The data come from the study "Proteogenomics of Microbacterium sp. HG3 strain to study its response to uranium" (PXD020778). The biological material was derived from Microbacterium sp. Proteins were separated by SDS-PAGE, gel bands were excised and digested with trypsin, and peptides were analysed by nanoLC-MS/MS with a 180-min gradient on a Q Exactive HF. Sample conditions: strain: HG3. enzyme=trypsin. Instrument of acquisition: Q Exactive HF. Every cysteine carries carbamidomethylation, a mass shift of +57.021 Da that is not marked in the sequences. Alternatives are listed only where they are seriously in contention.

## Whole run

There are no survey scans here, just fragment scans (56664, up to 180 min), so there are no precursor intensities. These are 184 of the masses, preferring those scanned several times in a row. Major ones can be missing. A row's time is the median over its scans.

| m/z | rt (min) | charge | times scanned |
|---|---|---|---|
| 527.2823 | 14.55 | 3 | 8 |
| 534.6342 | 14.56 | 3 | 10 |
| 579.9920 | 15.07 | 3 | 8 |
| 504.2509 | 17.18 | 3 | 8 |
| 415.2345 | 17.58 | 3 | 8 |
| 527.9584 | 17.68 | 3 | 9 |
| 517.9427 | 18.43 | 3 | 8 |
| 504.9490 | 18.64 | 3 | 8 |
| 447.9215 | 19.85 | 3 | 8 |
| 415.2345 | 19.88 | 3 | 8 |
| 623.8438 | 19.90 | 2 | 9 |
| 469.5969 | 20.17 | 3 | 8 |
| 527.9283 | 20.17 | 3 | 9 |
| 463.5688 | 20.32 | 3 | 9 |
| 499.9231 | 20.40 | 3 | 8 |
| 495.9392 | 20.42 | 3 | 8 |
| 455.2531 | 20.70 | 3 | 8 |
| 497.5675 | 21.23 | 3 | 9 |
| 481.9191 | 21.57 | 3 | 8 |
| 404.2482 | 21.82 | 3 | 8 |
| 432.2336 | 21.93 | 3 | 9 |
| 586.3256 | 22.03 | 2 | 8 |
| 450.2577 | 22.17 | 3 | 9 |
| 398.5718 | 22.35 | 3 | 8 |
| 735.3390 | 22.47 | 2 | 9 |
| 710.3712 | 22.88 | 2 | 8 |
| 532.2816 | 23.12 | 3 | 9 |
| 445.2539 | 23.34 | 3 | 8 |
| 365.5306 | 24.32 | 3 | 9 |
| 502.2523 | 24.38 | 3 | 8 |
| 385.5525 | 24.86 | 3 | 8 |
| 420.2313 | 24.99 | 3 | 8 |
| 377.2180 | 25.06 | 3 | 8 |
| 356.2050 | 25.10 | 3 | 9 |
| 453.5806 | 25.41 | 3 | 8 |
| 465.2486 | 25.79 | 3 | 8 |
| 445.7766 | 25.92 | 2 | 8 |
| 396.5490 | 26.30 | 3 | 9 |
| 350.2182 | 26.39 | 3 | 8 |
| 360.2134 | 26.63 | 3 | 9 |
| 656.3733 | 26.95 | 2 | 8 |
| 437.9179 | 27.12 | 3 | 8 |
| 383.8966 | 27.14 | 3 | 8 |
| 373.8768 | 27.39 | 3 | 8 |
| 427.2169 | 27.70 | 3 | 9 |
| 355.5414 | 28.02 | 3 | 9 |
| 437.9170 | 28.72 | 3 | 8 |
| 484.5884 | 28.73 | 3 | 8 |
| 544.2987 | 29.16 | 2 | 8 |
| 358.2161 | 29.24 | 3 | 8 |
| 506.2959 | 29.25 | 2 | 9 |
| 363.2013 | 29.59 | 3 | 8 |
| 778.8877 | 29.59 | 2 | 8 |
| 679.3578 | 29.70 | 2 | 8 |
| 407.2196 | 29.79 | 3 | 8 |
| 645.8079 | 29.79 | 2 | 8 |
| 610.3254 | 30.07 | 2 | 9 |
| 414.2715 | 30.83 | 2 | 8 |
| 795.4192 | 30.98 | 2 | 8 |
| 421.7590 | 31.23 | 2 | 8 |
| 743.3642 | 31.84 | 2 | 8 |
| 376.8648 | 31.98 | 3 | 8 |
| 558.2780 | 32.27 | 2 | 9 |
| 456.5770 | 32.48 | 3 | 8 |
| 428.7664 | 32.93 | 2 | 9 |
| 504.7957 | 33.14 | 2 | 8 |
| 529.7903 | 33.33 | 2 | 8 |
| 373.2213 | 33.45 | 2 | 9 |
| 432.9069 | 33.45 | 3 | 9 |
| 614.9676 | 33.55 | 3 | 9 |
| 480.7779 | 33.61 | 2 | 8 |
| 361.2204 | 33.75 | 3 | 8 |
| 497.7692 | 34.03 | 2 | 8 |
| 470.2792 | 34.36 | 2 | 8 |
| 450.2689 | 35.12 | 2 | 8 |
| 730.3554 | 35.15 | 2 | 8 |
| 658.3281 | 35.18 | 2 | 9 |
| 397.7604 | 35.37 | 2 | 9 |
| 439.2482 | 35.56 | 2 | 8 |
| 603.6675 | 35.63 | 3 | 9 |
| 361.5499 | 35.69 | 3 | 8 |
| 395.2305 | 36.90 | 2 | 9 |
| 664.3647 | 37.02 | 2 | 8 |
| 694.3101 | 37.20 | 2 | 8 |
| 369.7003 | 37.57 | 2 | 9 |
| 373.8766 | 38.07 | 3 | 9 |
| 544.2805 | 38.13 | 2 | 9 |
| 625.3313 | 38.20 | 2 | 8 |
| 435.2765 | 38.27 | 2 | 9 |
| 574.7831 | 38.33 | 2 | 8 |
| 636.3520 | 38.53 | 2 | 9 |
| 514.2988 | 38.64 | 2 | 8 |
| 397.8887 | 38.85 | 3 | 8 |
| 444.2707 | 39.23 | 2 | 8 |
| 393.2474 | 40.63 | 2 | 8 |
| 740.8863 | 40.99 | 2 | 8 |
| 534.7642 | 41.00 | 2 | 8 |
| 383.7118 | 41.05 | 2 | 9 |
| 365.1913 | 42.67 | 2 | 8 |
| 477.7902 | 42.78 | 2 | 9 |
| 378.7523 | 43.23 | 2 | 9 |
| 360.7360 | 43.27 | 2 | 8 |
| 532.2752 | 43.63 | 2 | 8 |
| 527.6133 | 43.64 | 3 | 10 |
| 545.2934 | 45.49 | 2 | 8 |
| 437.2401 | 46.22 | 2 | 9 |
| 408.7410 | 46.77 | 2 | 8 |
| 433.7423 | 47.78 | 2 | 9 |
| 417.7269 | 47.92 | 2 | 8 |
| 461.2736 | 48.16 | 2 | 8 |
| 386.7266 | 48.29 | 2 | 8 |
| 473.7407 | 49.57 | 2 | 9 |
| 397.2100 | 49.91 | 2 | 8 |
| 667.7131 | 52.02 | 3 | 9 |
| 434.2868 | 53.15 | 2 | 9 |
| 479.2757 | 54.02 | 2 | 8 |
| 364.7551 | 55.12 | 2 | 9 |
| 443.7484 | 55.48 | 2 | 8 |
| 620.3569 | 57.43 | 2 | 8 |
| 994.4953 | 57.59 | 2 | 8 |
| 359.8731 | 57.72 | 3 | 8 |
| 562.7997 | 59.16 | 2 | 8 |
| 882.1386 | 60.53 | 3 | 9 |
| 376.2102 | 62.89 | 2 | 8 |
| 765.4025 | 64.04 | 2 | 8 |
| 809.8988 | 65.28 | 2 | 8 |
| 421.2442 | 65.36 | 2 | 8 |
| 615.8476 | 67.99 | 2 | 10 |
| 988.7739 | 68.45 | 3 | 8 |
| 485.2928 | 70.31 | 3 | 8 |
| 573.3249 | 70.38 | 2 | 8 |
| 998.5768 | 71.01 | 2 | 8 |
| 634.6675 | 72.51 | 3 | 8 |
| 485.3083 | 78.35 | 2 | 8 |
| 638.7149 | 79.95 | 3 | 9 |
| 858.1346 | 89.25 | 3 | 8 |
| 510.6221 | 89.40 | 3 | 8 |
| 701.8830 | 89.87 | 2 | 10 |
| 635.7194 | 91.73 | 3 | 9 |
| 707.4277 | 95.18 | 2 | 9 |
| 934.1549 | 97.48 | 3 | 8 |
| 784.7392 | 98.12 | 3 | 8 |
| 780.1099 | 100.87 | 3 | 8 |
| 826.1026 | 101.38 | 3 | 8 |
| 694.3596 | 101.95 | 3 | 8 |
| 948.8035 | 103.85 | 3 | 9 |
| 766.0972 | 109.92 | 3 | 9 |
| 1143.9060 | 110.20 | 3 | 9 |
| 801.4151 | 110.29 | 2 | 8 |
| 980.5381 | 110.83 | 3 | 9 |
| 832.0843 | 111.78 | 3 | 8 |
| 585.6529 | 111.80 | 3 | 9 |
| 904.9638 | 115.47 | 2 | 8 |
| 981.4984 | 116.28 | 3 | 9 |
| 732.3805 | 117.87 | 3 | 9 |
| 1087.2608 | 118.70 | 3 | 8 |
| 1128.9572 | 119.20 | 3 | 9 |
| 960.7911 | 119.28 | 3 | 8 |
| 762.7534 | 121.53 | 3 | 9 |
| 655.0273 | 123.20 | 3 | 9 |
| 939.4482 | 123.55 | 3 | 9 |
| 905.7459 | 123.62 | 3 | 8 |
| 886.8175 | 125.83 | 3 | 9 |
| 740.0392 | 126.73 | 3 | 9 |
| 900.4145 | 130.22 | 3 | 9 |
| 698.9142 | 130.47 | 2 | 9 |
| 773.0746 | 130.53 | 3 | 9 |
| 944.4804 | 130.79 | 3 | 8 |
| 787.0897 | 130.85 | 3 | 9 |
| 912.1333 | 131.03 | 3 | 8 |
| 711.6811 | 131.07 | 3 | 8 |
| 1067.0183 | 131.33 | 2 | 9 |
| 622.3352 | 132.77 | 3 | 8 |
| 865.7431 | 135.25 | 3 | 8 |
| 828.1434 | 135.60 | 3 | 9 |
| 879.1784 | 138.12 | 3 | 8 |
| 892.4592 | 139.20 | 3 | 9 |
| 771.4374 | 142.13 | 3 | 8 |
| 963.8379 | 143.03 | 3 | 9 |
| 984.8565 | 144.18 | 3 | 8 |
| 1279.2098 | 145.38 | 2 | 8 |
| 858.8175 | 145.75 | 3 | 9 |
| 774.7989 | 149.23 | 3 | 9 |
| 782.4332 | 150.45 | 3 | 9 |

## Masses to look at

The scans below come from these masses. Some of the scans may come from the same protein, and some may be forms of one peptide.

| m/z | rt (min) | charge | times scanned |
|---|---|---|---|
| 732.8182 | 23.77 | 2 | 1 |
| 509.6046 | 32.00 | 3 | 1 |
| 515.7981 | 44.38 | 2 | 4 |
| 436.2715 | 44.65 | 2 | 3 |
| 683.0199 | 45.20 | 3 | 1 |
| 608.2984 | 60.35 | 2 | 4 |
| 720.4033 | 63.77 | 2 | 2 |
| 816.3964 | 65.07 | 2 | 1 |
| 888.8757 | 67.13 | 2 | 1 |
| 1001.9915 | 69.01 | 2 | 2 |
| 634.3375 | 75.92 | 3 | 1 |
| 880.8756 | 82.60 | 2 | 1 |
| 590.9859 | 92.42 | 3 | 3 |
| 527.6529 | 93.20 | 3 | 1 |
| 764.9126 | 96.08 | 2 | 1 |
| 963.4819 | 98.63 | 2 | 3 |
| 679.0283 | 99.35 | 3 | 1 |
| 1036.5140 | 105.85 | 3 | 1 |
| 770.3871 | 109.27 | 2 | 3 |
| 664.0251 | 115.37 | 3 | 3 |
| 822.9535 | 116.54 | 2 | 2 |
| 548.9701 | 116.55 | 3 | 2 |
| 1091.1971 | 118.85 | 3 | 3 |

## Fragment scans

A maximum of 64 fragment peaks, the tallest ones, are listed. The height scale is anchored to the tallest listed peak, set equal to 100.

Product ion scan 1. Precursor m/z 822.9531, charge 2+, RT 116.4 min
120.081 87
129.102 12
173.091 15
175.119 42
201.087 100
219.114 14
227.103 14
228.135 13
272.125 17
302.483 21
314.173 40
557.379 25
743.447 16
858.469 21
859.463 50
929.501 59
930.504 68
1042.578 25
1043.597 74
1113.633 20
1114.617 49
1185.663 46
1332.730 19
Sequence: EALFAALADADAVLVR - 99%
Source protein: Phosphoglycerate dehydrogenase (serA, A0ACD4B1K4, Microbacterium maritypicum)
Annotated peaks: 175.12 [y1], 557.38 [y5], 743.45 [y7], 858.47 [y8], 929.50 [y9], 1042.58 [y10], 1113.63 [y11], 201.09 [b2], 314.17 [b3], 173.09 [a2], 219.11 [int. FA], 120.08 [immonium F], 930.50 [y9 isotope]

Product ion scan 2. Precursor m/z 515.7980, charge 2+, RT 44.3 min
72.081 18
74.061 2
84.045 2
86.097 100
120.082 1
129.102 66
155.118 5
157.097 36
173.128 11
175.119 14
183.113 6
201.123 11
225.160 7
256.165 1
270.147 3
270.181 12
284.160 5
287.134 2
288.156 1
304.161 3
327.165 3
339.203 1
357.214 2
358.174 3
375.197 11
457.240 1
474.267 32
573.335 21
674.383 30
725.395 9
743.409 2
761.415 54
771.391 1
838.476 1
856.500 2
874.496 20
Sequence: GVLSTVVAER - 99%
Annotated peaks: 175.12 [y1], 304.16 [y2], 375.20 [y3], 474.27 [y4], 573.34 [y5], 674.38 [y6], 761.42 [y7], 874.50 [y8], 157.10 [b2], 270.18 [b3], 357.21 [b4], 287.13 [y2-NH3], 358.17 [y3-NH3], 457.24 [y4-NH3], 743.41 [y7-H2O], 339.20 [b4-H2O], 129.10 [a2], 173.13 [int. LS-CO], 183.11 [int. LS-H2O], 201.12 [int. LS], 270.15 [int. STV-H2O], 288.16 [int. STV], 72.08 [immonium V], 74.06 [immonium T], 84.05 [immonium E-H2O], 86.10 [immonium L/I]

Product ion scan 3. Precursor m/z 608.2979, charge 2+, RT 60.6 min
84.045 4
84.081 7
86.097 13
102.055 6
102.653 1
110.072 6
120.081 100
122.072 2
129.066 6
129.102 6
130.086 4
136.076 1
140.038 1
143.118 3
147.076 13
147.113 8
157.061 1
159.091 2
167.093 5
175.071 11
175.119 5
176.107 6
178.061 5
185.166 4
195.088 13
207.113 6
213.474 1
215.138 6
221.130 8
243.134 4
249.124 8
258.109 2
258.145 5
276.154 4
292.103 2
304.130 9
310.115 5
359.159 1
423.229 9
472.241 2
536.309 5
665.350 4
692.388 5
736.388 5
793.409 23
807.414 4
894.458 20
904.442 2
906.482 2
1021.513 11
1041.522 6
Sequence: SSFTGAELFEK - 99%
Source protein: Phosphoglycerate dehydrogenase (serA, A0ACD4B1K4, Microbacterium maritypicum)
Annotated peaks: 147.11 [y1], 276.15 [y2], 536.31 [y4], 665.35 [y5], 736.39 [y6], 793.41 [y7], 894.46 [y8], 1041.52 [y9], 175.07 [b2], 129.10 [y1-H2O], 130.09 [y1-NH3], 258.15 [y2-H2O], 157.06 [b2-H2O], 304.13 [b3-H2O], 147.08 [a2], 129.07 [int. GA], 215.14 [int. EL-CO], 221.13 [int. FT-CO], 243.13 [int. EL], 249.12 [int. FT], 258.11 [int. GAE], 359.16 [int. TGAE], 84.05 [immonium E-H2O], 84.08 [immonium K-NH3], 86.10 [immonium L/I], 102.06 [immonium E], 120.08 [immonium F]

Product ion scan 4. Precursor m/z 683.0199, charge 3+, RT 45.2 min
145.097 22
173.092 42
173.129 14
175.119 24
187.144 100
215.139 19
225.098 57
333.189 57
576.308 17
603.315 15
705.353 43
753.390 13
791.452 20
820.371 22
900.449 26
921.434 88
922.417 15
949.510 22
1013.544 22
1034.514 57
Sequence: TISHTVGGFILTDEKDASR - 99%
Annotated peaks: 175.12 [y1], 333.19 [y3], 576.31 [y5], 705.35 [y6], 820.37 [y7], 921.43 [y8], 1034.51 [y9], 215.14 [b2], 753.39 [b8], 900.45 [b9], 1013.54 [b10], 187.14 [a2], 225.10 [int. SH]

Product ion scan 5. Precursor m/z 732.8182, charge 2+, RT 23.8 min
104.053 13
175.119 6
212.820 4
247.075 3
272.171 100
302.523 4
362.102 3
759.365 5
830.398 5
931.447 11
Sequence: MDDTATADTVGDPR - 99%
Source protein: Sigma-70 family RNA polymerase sigma factor (NMQ05_11200, A0ACD4BC03, Microbacterium maritypicum)
Annotated peaks: 175.12 [y1], 272.17 [y2], 759.37 [y7], 830.40 [y8], 931.45 [y9], 247.08 [b2], 362.10 [b3], 104.05 [immonium M]

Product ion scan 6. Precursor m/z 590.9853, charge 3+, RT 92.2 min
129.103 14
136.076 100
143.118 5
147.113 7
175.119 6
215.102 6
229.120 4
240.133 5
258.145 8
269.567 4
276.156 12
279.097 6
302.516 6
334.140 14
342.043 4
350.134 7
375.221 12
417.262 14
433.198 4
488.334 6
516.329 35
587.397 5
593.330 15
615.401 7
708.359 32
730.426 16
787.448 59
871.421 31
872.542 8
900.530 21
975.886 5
Sequence: RFIVVDGLYDAFVEK - 99%
Annotated peaks: 147.11 [y1], 276.16 [y2], 375.22 [y3], 593.33 [y5], 708.36 [y6], 871.42 [y7], 417.26 [b3], 516.33 [b4], 615.40 [b5], 730.43 [b6], 787.45 [b7], 900.53 [b8], 129.10 [y1-H2O], 258.15 [y2-H2O], 488.33 [a4], 872.54 [a8], 215.10 [int. VD], 229.12 [int. VE], 279.10 [int. YD], 334.14 [int. DAF], 350.13 [int. YDA], 136.08 [immonium Y]

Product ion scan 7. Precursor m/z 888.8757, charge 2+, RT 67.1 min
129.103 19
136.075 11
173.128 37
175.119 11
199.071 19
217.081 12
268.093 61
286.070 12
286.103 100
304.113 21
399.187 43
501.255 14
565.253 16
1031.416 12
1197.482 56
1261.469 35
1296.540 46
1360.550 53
Sequence: DTSIVDDSTYDGWM(ox)R - 99%
Annotated peaks: 175.12 [y1], 565.25 [y4], 1031.42 [y8], 1261.47 [y10], 1360.55 [y11], 217.08 [b2], 304.11 [b3], 501.26 [y4-CH4SO], 1197.48 [y10-CH4SO], 1296.54 [y11-CH4SO], 199.07 [b2-H2O], 286.10 [b3-H2O], 399.19 [b4-H2O], 136.08 [immonium Y]

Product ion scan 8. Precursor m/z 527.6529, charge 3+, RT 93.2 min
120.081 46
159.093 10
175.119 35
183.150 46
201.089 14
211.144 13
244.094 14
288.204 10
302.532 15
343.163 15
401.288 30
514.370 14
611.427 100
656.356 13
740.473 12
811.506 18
Sequence: LTVNEVIAEPILIR with an M+1 precursor - 99%
Source protein: ATP-binding cassette domain-containing protein (NMQ05_07975, A0ACD4BA43, Microbacterium maritypicum)
Annotated peaks: 175.12 [y1], 288.20 [y2], 401.29 [y3], 514.37 [y4], 611.43 [y5], 740.47 [y6], 811.51 [y7], 656.36 [b6], 183.15 [int. PI-CO], 201.09 [int. AE], 211.14 [int. PI], 244.09 [int. NE], 343.16 [int. VNE]

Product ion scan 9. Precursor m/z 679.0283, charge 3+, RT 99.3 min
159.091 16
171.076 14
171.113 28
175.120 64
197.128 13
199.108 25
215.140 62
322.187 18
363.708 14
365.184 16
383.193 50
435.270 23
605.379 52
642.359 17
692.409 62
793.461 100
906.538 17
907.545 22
Sequence: ELTGLPTSDGGTLTSGLLFR - 90%
Annotated peaks: 175.12 [y1], 322.19 [y2], 435.27 [y3], 605.38 [y5], 692.41 [y6], 793.46 [y7], 906.54 [y8], 383.19 [b4-H2O], 215.14 [a2], 171.11 [int. GL], 199.11 [int. PT]

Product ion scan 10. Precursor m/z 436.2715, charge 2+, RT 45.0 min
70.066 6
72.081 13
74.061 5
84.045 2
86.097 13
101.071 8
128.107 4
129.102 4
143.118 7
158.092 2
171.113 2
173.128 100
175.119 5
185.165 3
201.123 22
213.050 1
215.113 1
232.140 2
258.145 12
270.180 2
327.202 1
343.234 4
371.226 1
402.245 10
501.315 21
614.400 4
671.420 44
Sequence: TVGIVGLGR - 99%
Source protein: Phosphoglycerate dehydrogenase (serA, A0ACD4B1K4, Microbacterium maritypicum)
Annotated peaks: 175.12 [y1], 232.14 [y2], 402.25 [y4], 501.32 [y5], 614.40 [y6], 671.42 [y7], 201.12 [b2], 258.15 [b3], 371.23 [b4], 158.09 [y1-NH3], 215.11 [y2-NH3], 74.06 [a1], 173.13 [a2], 343.23 [a4], 143.12 [int. GI-CO], 171.11 [int. GI], 270.18 [int. VGI], 327.20 [int. GIVG], 72.08 [immonium V], 86.10 [immonium L/I]

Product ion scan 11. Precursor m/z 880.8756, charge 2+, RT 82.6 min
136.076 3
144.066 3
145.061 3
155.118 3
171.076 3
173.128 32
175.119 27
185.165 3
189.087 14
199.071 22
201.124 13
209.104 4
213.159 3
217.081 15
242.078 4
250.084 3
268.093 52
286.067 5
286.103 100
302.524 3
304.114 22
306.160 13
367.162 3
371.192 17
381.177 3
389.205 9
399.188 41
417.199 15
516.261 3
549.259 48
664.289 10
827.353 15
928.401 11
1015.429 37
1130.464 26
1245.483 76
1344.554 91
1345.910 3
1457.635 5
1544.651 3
Relative to scan 7, the neutral mass is about 16.00 Da lighter. Shared peaks include that scan's b2, b3 and y1. Moved by the same mass: scan 7's y4 to 549.26, y8 to 1015.43, y10 to 1245.48, y11 to 1344.55.
Sequence: DTSIVDDSTYDGWMR - 99%
Annotated peaks: 175.12 [y1], 306.16 [y2], 549.26 [y4], 664.29 [y5], 827.35 [y6], 928.40 [y7], 1015.43 [y8], 1130.46 [y9], 1245.48 [y10], 1344.55 [y11], 1457.64 [y12], 1544.65 [y13], 217.08 [b2], 304.11 [b3], 417.20 [b4], 516.26 [b5], 199.07 [b2-H2O], 286.10 [b3-H2O], 399.19 [b4-H2O], 189.09 [a2], 389.21 [a4], 173.13 [int. SI-CO], 185.17 [int. IV-CO], 201.12 [int. SI], 213.16 [int. IV], 136.08 [immonium Y]

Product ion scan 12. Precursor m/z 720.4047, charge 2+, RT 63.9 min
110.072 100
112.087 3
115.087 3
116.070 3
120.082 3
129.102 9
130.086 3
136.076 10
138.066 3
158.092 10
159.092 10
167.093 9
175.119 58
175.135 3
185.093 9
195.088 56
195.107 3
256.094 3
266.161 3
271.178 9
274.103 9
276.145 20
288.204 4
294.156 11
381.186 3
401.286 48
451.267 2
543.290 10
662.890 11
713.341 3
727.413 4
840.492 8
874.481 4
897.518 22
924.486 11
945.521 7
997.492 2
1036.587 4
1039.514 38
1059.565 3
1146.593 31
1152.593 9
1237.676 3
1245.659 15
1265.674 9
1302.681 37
Sequence: DGTLRGPNLDLLR - 85% or DGTLRGPNIDLLR - 10%
These differ only by I and L, which have the same mass.
Source protein: 1-(5-phosphoribosyl)-5-[(5-phosphoribosylamino)methylideneamino] imidazole-4-carboxamide isomerase (hisA, A0A2T7WXW8, Microbacterium testaceum)
Annotated peaks under the best match: 175.12 [y1], 288.20 [y2], 401.29 [y3], 840.49 [y7], 897.52 [y8], 662.89 [y12++], 274.10 [b3], 543.29 [b5], 924.49 [b9], 1039.51 [b10], 1152.59 [b11], 1265.67 [b12], 158.09 [y1-NH3], 271.18 [y2-NH3], 1036.59 [y9-NH3], 256.09 [b3-H2O], 112.09 [immonium R-NH3]
Likely interfering peptide: HGVSNAFYLYLR, 2+, precursor 720.37. Ions: 195.09 [b2], 294.16 [b3], 381.19 [b4], 451.27 [y3], 727.41 [y5], 874.48 [y6], 945.52 [y7], 1059.57 [y8], 1146.59 [y9], 1245.66 [y10], 1302.68 [y11]

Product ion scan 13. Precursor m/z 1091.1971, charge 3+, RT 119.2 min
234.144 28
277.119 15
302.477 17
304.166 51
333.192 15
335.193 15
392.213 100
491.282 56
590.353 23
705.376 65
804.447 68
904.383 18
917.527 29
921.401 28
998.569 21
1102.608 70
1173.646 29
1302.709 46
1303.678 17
Sequence: unknown

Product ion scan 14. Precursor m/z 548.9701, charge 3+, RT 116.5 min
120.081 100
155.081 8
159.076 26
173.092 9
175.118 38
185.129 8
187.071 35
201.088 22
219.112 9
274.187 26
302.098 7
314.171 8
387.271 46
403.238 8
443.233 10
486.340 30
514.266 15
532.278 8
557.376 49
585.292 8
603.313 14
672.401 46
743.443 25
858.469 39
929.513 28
Same neutral mass as scan 1, at another charge and at about the same time. Recurring here: that scan's b2, b3, y1, y5, y7, y8 and y9.
Sequence: EALFAALADADAVLVR - 99%
Source protein: Phosphoglycerate dehydrogenase (serA, A0ACD4B1K4, Microbacterium maritypicum)
Annotated peaks: 175.12 [y1], 274.19 [y2], 387.27 [y3], 486.34 [y4], 557.38 [y5], 672.40 [y6], 743.44 [y7], 858.47 [y8], 929.51 [y9], 201.09 [b2], 314.17 [b3], 532.28 [b5], 603.31 [b6], 443.23 [b4-H2O], 514.27 [b5-H2O], 173.09 [a2], 159.08 [int. AD-CO], 185.13 [int. AL], 187.07 [int. AD], 219.11 [int. FA], 302.10 [int. DAD], 120.08 [immonium F]

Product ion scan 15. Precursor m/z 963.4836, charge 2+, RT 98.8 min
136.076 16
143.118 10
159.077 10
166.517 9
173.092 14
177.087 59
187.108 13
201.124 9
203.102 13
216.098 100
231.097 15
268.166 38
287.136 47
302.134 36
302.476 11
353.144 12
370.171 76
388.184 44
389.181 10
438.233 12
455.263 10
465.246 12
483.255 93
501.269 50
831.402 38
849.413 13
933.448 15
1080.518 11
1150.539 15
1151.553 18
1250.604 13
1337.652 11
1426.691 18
Sequence: SQATLPSYFGPTVTEAVSA - 90%
Annotated peaks: 177.09 [y2], 216.10 [b2], 287.14 [b3], 388.18 [b4], 501.27 [b5], 1250.60 [b12], 159.08 [y2-H2O], 370.17 [b4-H2O], 483.26 [b5-H2O], 173.09 [int. AT], 187.11 [int. VS], 201.12 [int. TV], 203.10 [int. TE-CO], 231.10 [int. TE], 302.13 [int. TEA], 136.08 [immonium Y]

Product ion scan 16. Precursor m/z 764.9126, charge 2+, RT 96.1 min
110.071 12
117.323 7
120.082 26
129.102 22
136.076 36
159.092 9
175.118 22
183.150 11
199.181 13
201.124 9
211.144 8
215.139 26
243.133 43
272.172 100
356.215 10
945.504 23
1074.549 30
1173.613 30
Sequence: ELIVETALEQIDR - 90%
Annotated peaks: 175.12 [y1], 945.50 [y8], 1074.55 [y9], 1173.61 [y10], 243.13 [b2], 356.22 [b3], 215.14 [a2]

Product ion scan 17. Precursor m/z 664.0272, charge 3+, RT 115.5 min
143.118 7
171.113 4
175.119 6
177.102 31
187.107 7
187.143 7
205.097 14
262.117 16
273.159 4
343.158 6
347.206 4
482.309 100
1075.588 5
Sequence: GFGLVAAEAVYTLTDPPIR - 90%
Source protein: YggT family protein (NMQ05_07205, A0ACD4BA29, Microbacterium maritypicum)
Annotated peaks: 175.12 [y1], 482.31 [y4], 205.10 [b2], 262.12 [b3], 177.10 [a2], 143.12 [int. GL-CO], 171.11 [int. GL]

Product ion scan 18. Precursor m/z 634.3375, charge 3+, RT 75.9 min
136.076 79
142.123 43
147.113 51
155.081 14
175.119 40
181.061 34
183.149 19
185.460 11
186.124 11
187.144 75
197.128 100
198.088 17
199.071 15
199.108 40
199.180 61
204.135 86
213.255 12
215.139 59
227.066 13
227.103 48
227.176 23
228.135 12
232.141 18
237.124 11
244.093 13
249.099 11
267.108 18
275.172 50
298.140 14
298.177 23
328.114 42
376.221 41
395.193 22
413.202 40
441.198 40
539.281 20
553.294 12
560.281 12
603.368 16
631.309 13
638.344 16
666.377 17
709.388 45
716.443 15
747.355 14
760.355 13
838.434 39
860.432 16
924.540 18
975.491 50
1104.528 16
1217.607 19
Sequence: QDTLILLEHEAVYTAGK - 99%
Annotated peaks: 147.11 [y1], 204.14 [y2], 275.17 [y3], 376.22 [y4], 539.28 [y5], 638.34 [y6], 709.39 [y7], 838.43 [y8], 975.49 [y9], 1104.53 [y10], 1217.61 [y11], 244.09 [b2], 186.12 [y2-H2O], 227.07 [b2-NH3], 328.11 [b3-NH3], 441.20 [b4-NH3], 553.29 [b5-H2O], 666.38 [b6-H2O], 187.14 [int. TL-CO], 197.13 [int. TL-H2O], 199.18 [int. LI-CO], 215.14 [int. TL], 227.18 [int. LI], 249.10 [int. EH-H2O], 267.11 [int. EH], 136.08 [immonium Y]

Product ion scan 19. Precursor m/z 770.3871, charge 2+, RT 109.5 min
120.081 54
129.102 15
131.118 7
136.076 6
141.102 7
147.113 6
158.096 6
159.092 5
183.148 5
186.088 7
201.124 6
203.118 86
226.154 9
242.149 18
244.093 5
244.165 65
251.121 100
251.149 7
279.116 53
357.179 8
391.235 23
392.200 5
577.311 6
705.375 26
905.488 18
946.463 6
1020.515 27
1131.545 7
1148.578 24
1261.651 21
Sequence: FMLQDSIGAWFPK - 99%
Source protein: Putative carbon starvation protein (MLI01_15980, A0A4Y4BA33, Microbacterium maritypicum)
Annotated peaks: 147.11 [y1], 244.17 [y2], 391.24 [y3], 577.31 [y4], 705.38 [y6], 905.49 [y8], 1020.52 [y9], 1148.58 [y10], 1261.65 [y11], 279.12 [b2], 392.20 [b3], 129.10 [y1-H2O], 226.15 [y2-H2O], 251.12 [a2], 201.12 [int. SI], 242.15 [int. LQ], 244.09 [int. QD], 357.18 [int. LQD], 120.08 [immonium F], 159.09 [immonium W]

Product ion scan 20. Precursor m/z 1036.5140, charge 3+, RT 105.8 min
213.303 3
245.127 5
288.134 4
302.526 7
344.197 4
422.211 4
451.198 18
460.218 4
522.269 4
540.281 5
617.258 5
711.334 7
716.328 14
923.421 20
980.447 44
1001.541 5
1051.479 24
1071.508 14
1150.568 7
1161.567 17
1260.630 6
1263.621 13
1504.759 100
Sequence: QDPEFVLNQPSFQGASVLVAGPDFGTGSSR - 90%
Annotated peaks: 711.33 [y7], 923.42 [y9], 980.45 [y10], 1051.48 [y11], 1150.57 [y12], 1263.62 [y13], 617.26 [b5], 716.33 [b6], 1071.51 [b9], 245.13 [y2-NH3], 460.22 [int. QPSF]
Likely interfering peptide: YGFTVPFVCGATNLGEALR, 2+, precursor 1036.52. Ions: 1001.54 [y10], 1161.57 [y11], 1260.63 [y12], 1504.76 [y14]

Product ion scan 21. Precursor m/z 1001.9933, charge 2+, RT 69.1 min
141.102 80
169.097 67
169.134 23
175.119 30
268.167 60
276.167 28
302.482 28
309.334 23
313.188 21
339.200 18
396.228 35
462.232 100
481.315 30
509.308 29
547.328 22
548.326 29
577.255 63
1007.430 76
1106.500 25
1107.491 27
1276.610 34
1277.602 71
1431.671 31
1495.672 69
Sequence: unassigned

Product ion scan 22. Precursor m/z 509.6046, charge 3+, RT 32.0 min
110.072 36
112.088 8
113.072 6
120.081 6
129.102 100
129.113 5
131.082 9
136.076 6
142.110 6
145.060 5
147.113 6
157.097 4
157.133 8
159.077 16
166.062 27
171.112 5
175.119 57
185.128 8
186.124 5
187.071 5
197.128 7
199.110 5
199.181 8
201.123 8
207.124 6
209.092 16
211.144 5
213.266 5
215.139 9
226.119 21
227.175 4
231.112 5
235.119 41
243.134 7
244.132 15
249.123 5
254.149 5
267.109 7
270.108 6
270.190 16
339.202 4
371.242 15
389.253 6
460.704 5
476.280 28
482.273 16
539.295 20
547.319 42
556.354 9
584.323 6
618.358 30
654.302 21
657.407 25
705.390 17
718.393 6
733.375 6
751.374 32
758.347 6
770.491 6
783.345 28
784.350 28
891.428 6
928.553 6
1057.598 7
Sequence: RLPDGPDASAASLTR - 99%
Annotated peaks: 175.12 [y1], 389.25 [y3], 476.28 [y4], 547.32 [y5], 618.36 [y6], 705.39 [y7], 270.19 [b2], 482.27 [b4], 539.30 [b5], 751.37 [b7], 371.24 [y3-H2O], 186.12 [y3-H2O++], 891.43 [b9-H2O], 129.11 [a1], 270.11 [int. PDG], 112.09 [immonium R-NH3]
Likely interfering peptide: DKILESALTGKPVR, 3+, precursor 509.63. Ions: 244.13 [b2], 556.35 [y5], 657.41 [y6], 770.49 [y7], 928.55 [y9], 1057.60 [y10]

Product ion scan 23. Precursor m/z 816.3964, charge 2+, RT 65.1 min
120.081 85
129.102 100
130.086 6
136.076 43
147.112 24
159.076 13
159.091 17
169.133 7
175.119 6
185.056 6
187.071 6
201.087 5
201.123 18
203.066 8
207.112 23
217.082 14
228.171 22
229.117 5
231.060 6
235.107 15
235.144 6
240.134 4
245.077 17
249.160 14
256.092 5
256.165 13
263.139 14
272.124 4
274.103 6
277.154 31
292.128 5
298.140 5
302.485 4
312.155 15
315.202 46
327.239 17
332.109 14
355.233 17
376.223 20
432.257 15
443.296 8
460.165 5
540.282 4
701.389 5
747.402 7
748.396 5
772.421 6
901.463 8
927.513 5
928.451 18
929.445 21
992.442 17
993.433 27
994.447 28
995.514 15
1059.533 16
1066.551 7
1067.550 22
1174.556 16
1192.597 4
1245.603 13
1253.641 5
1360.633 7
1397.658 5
Sequence: AYGSWATFSQGTNLK with an M+1 precursor - 85%
Source protein: Sigma-70 family RNA polymerase sigma factor (NMQ05_11200, A0ACD4BC03, Microbacterium maritypicum)
Annotated peaks: 147.11 [y1], 747.40 [y7], 995.51 [y9], 1066.55 [y10], 235.11 [b2], 292.13 [b3], 129.10 [y1-H2O], 130.09 [y1-NH3], 207.11 [a2], 120.08 [immonium F], 136.08 [immonium Y], 159.09 [immonium W], 1067.55 [y10 isotope]

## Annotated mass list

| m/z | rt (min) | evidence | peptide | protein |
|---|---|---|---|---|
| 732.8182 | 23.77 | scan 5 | MDDTATADTVGDPR | Sigma-70 family RNA polymerase sigma factor (A0ACD4BC03) |
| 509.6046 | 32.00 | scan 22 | RLPDGPDASAASLTR | - |
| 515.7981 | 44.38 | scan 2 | GVLSTVVAER | - |
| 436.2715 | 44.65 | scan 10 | TVGIVGLGR | serA |
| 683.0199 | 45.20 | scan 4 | TISHTVGGFILTDEKDASR | - |
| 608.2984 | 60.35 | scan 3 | SSFTGAELFEK | serA |
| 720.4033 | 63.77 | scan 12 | DGTLRGPNLDLLR | hisA |
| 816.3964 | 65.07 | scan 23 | AYGSWATFSQGTNLK with an M+1 precursor | Sigma-70 family RNA polymerase sigma factor (A0ACD4BC03) |
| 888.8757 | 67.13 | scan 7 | DTSIVDDSTYDGWM(ox)R | - |
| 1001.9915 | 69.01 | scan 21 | unassigned | - |
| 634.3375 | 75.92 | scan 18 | QDTLILLEHEAVYTAGK | - |
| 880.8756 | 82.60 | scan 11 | DTSIVDDSTYDGWMR | - |
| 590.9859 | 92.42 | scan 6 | RFIVVDGLYDAFVEK | - |
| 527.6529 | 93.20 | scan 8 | LTVNEVIAEPILIR with an M+1 precursor | ATP-binding cassette domain-containing protein (A0ACD4BA43) |
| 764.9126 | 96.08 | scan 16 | ELIVETALEQIDR | - |
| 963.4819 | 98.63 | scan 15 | SQATLPSYFGPTVTEAVSA | - |
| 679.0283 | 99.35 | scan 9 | ELTGLPTSDGGTLTSGLLFR | - |
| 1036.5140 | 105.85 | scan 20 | QDPEFVLNQPSFQGASVLVAGPDFGTGSSR | - |
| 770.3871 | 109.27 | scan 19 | FMLQDSIGAWFPK | Putative carbon starvation protein (A0A4Y4BA33) |
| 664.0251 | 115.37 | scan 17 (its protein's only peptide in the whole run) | GFGLVAAEAVYTLTDPPIR | YggT family protein (A0ACD4BA29) (rests on one peptide) |
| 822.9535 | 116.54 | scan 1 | EALFAALADADAVLVR | serA |
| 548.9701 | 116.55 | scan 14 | EALFAALADADAVLVR | serA |
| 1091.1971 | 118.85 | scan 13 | unassigned | - |

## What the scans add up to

- Scans 1, 3, 10 and 14: 3 peptides of Phosphoglycerate dehydrogenase (serA, A0ACD4B1K4, Microbacterium maritypicum). These scans cover residues 35-50 and 132-151 of its 534 residues.
- Scans 5 and 23: 2 peptides of Sigma-70 family RNA polymerase sigma factor (NMQ05_11200, A0ACD4BC03, Microbacterium maritypicum). These scans cover residues 2-15 and 54-68 of its 202 residues.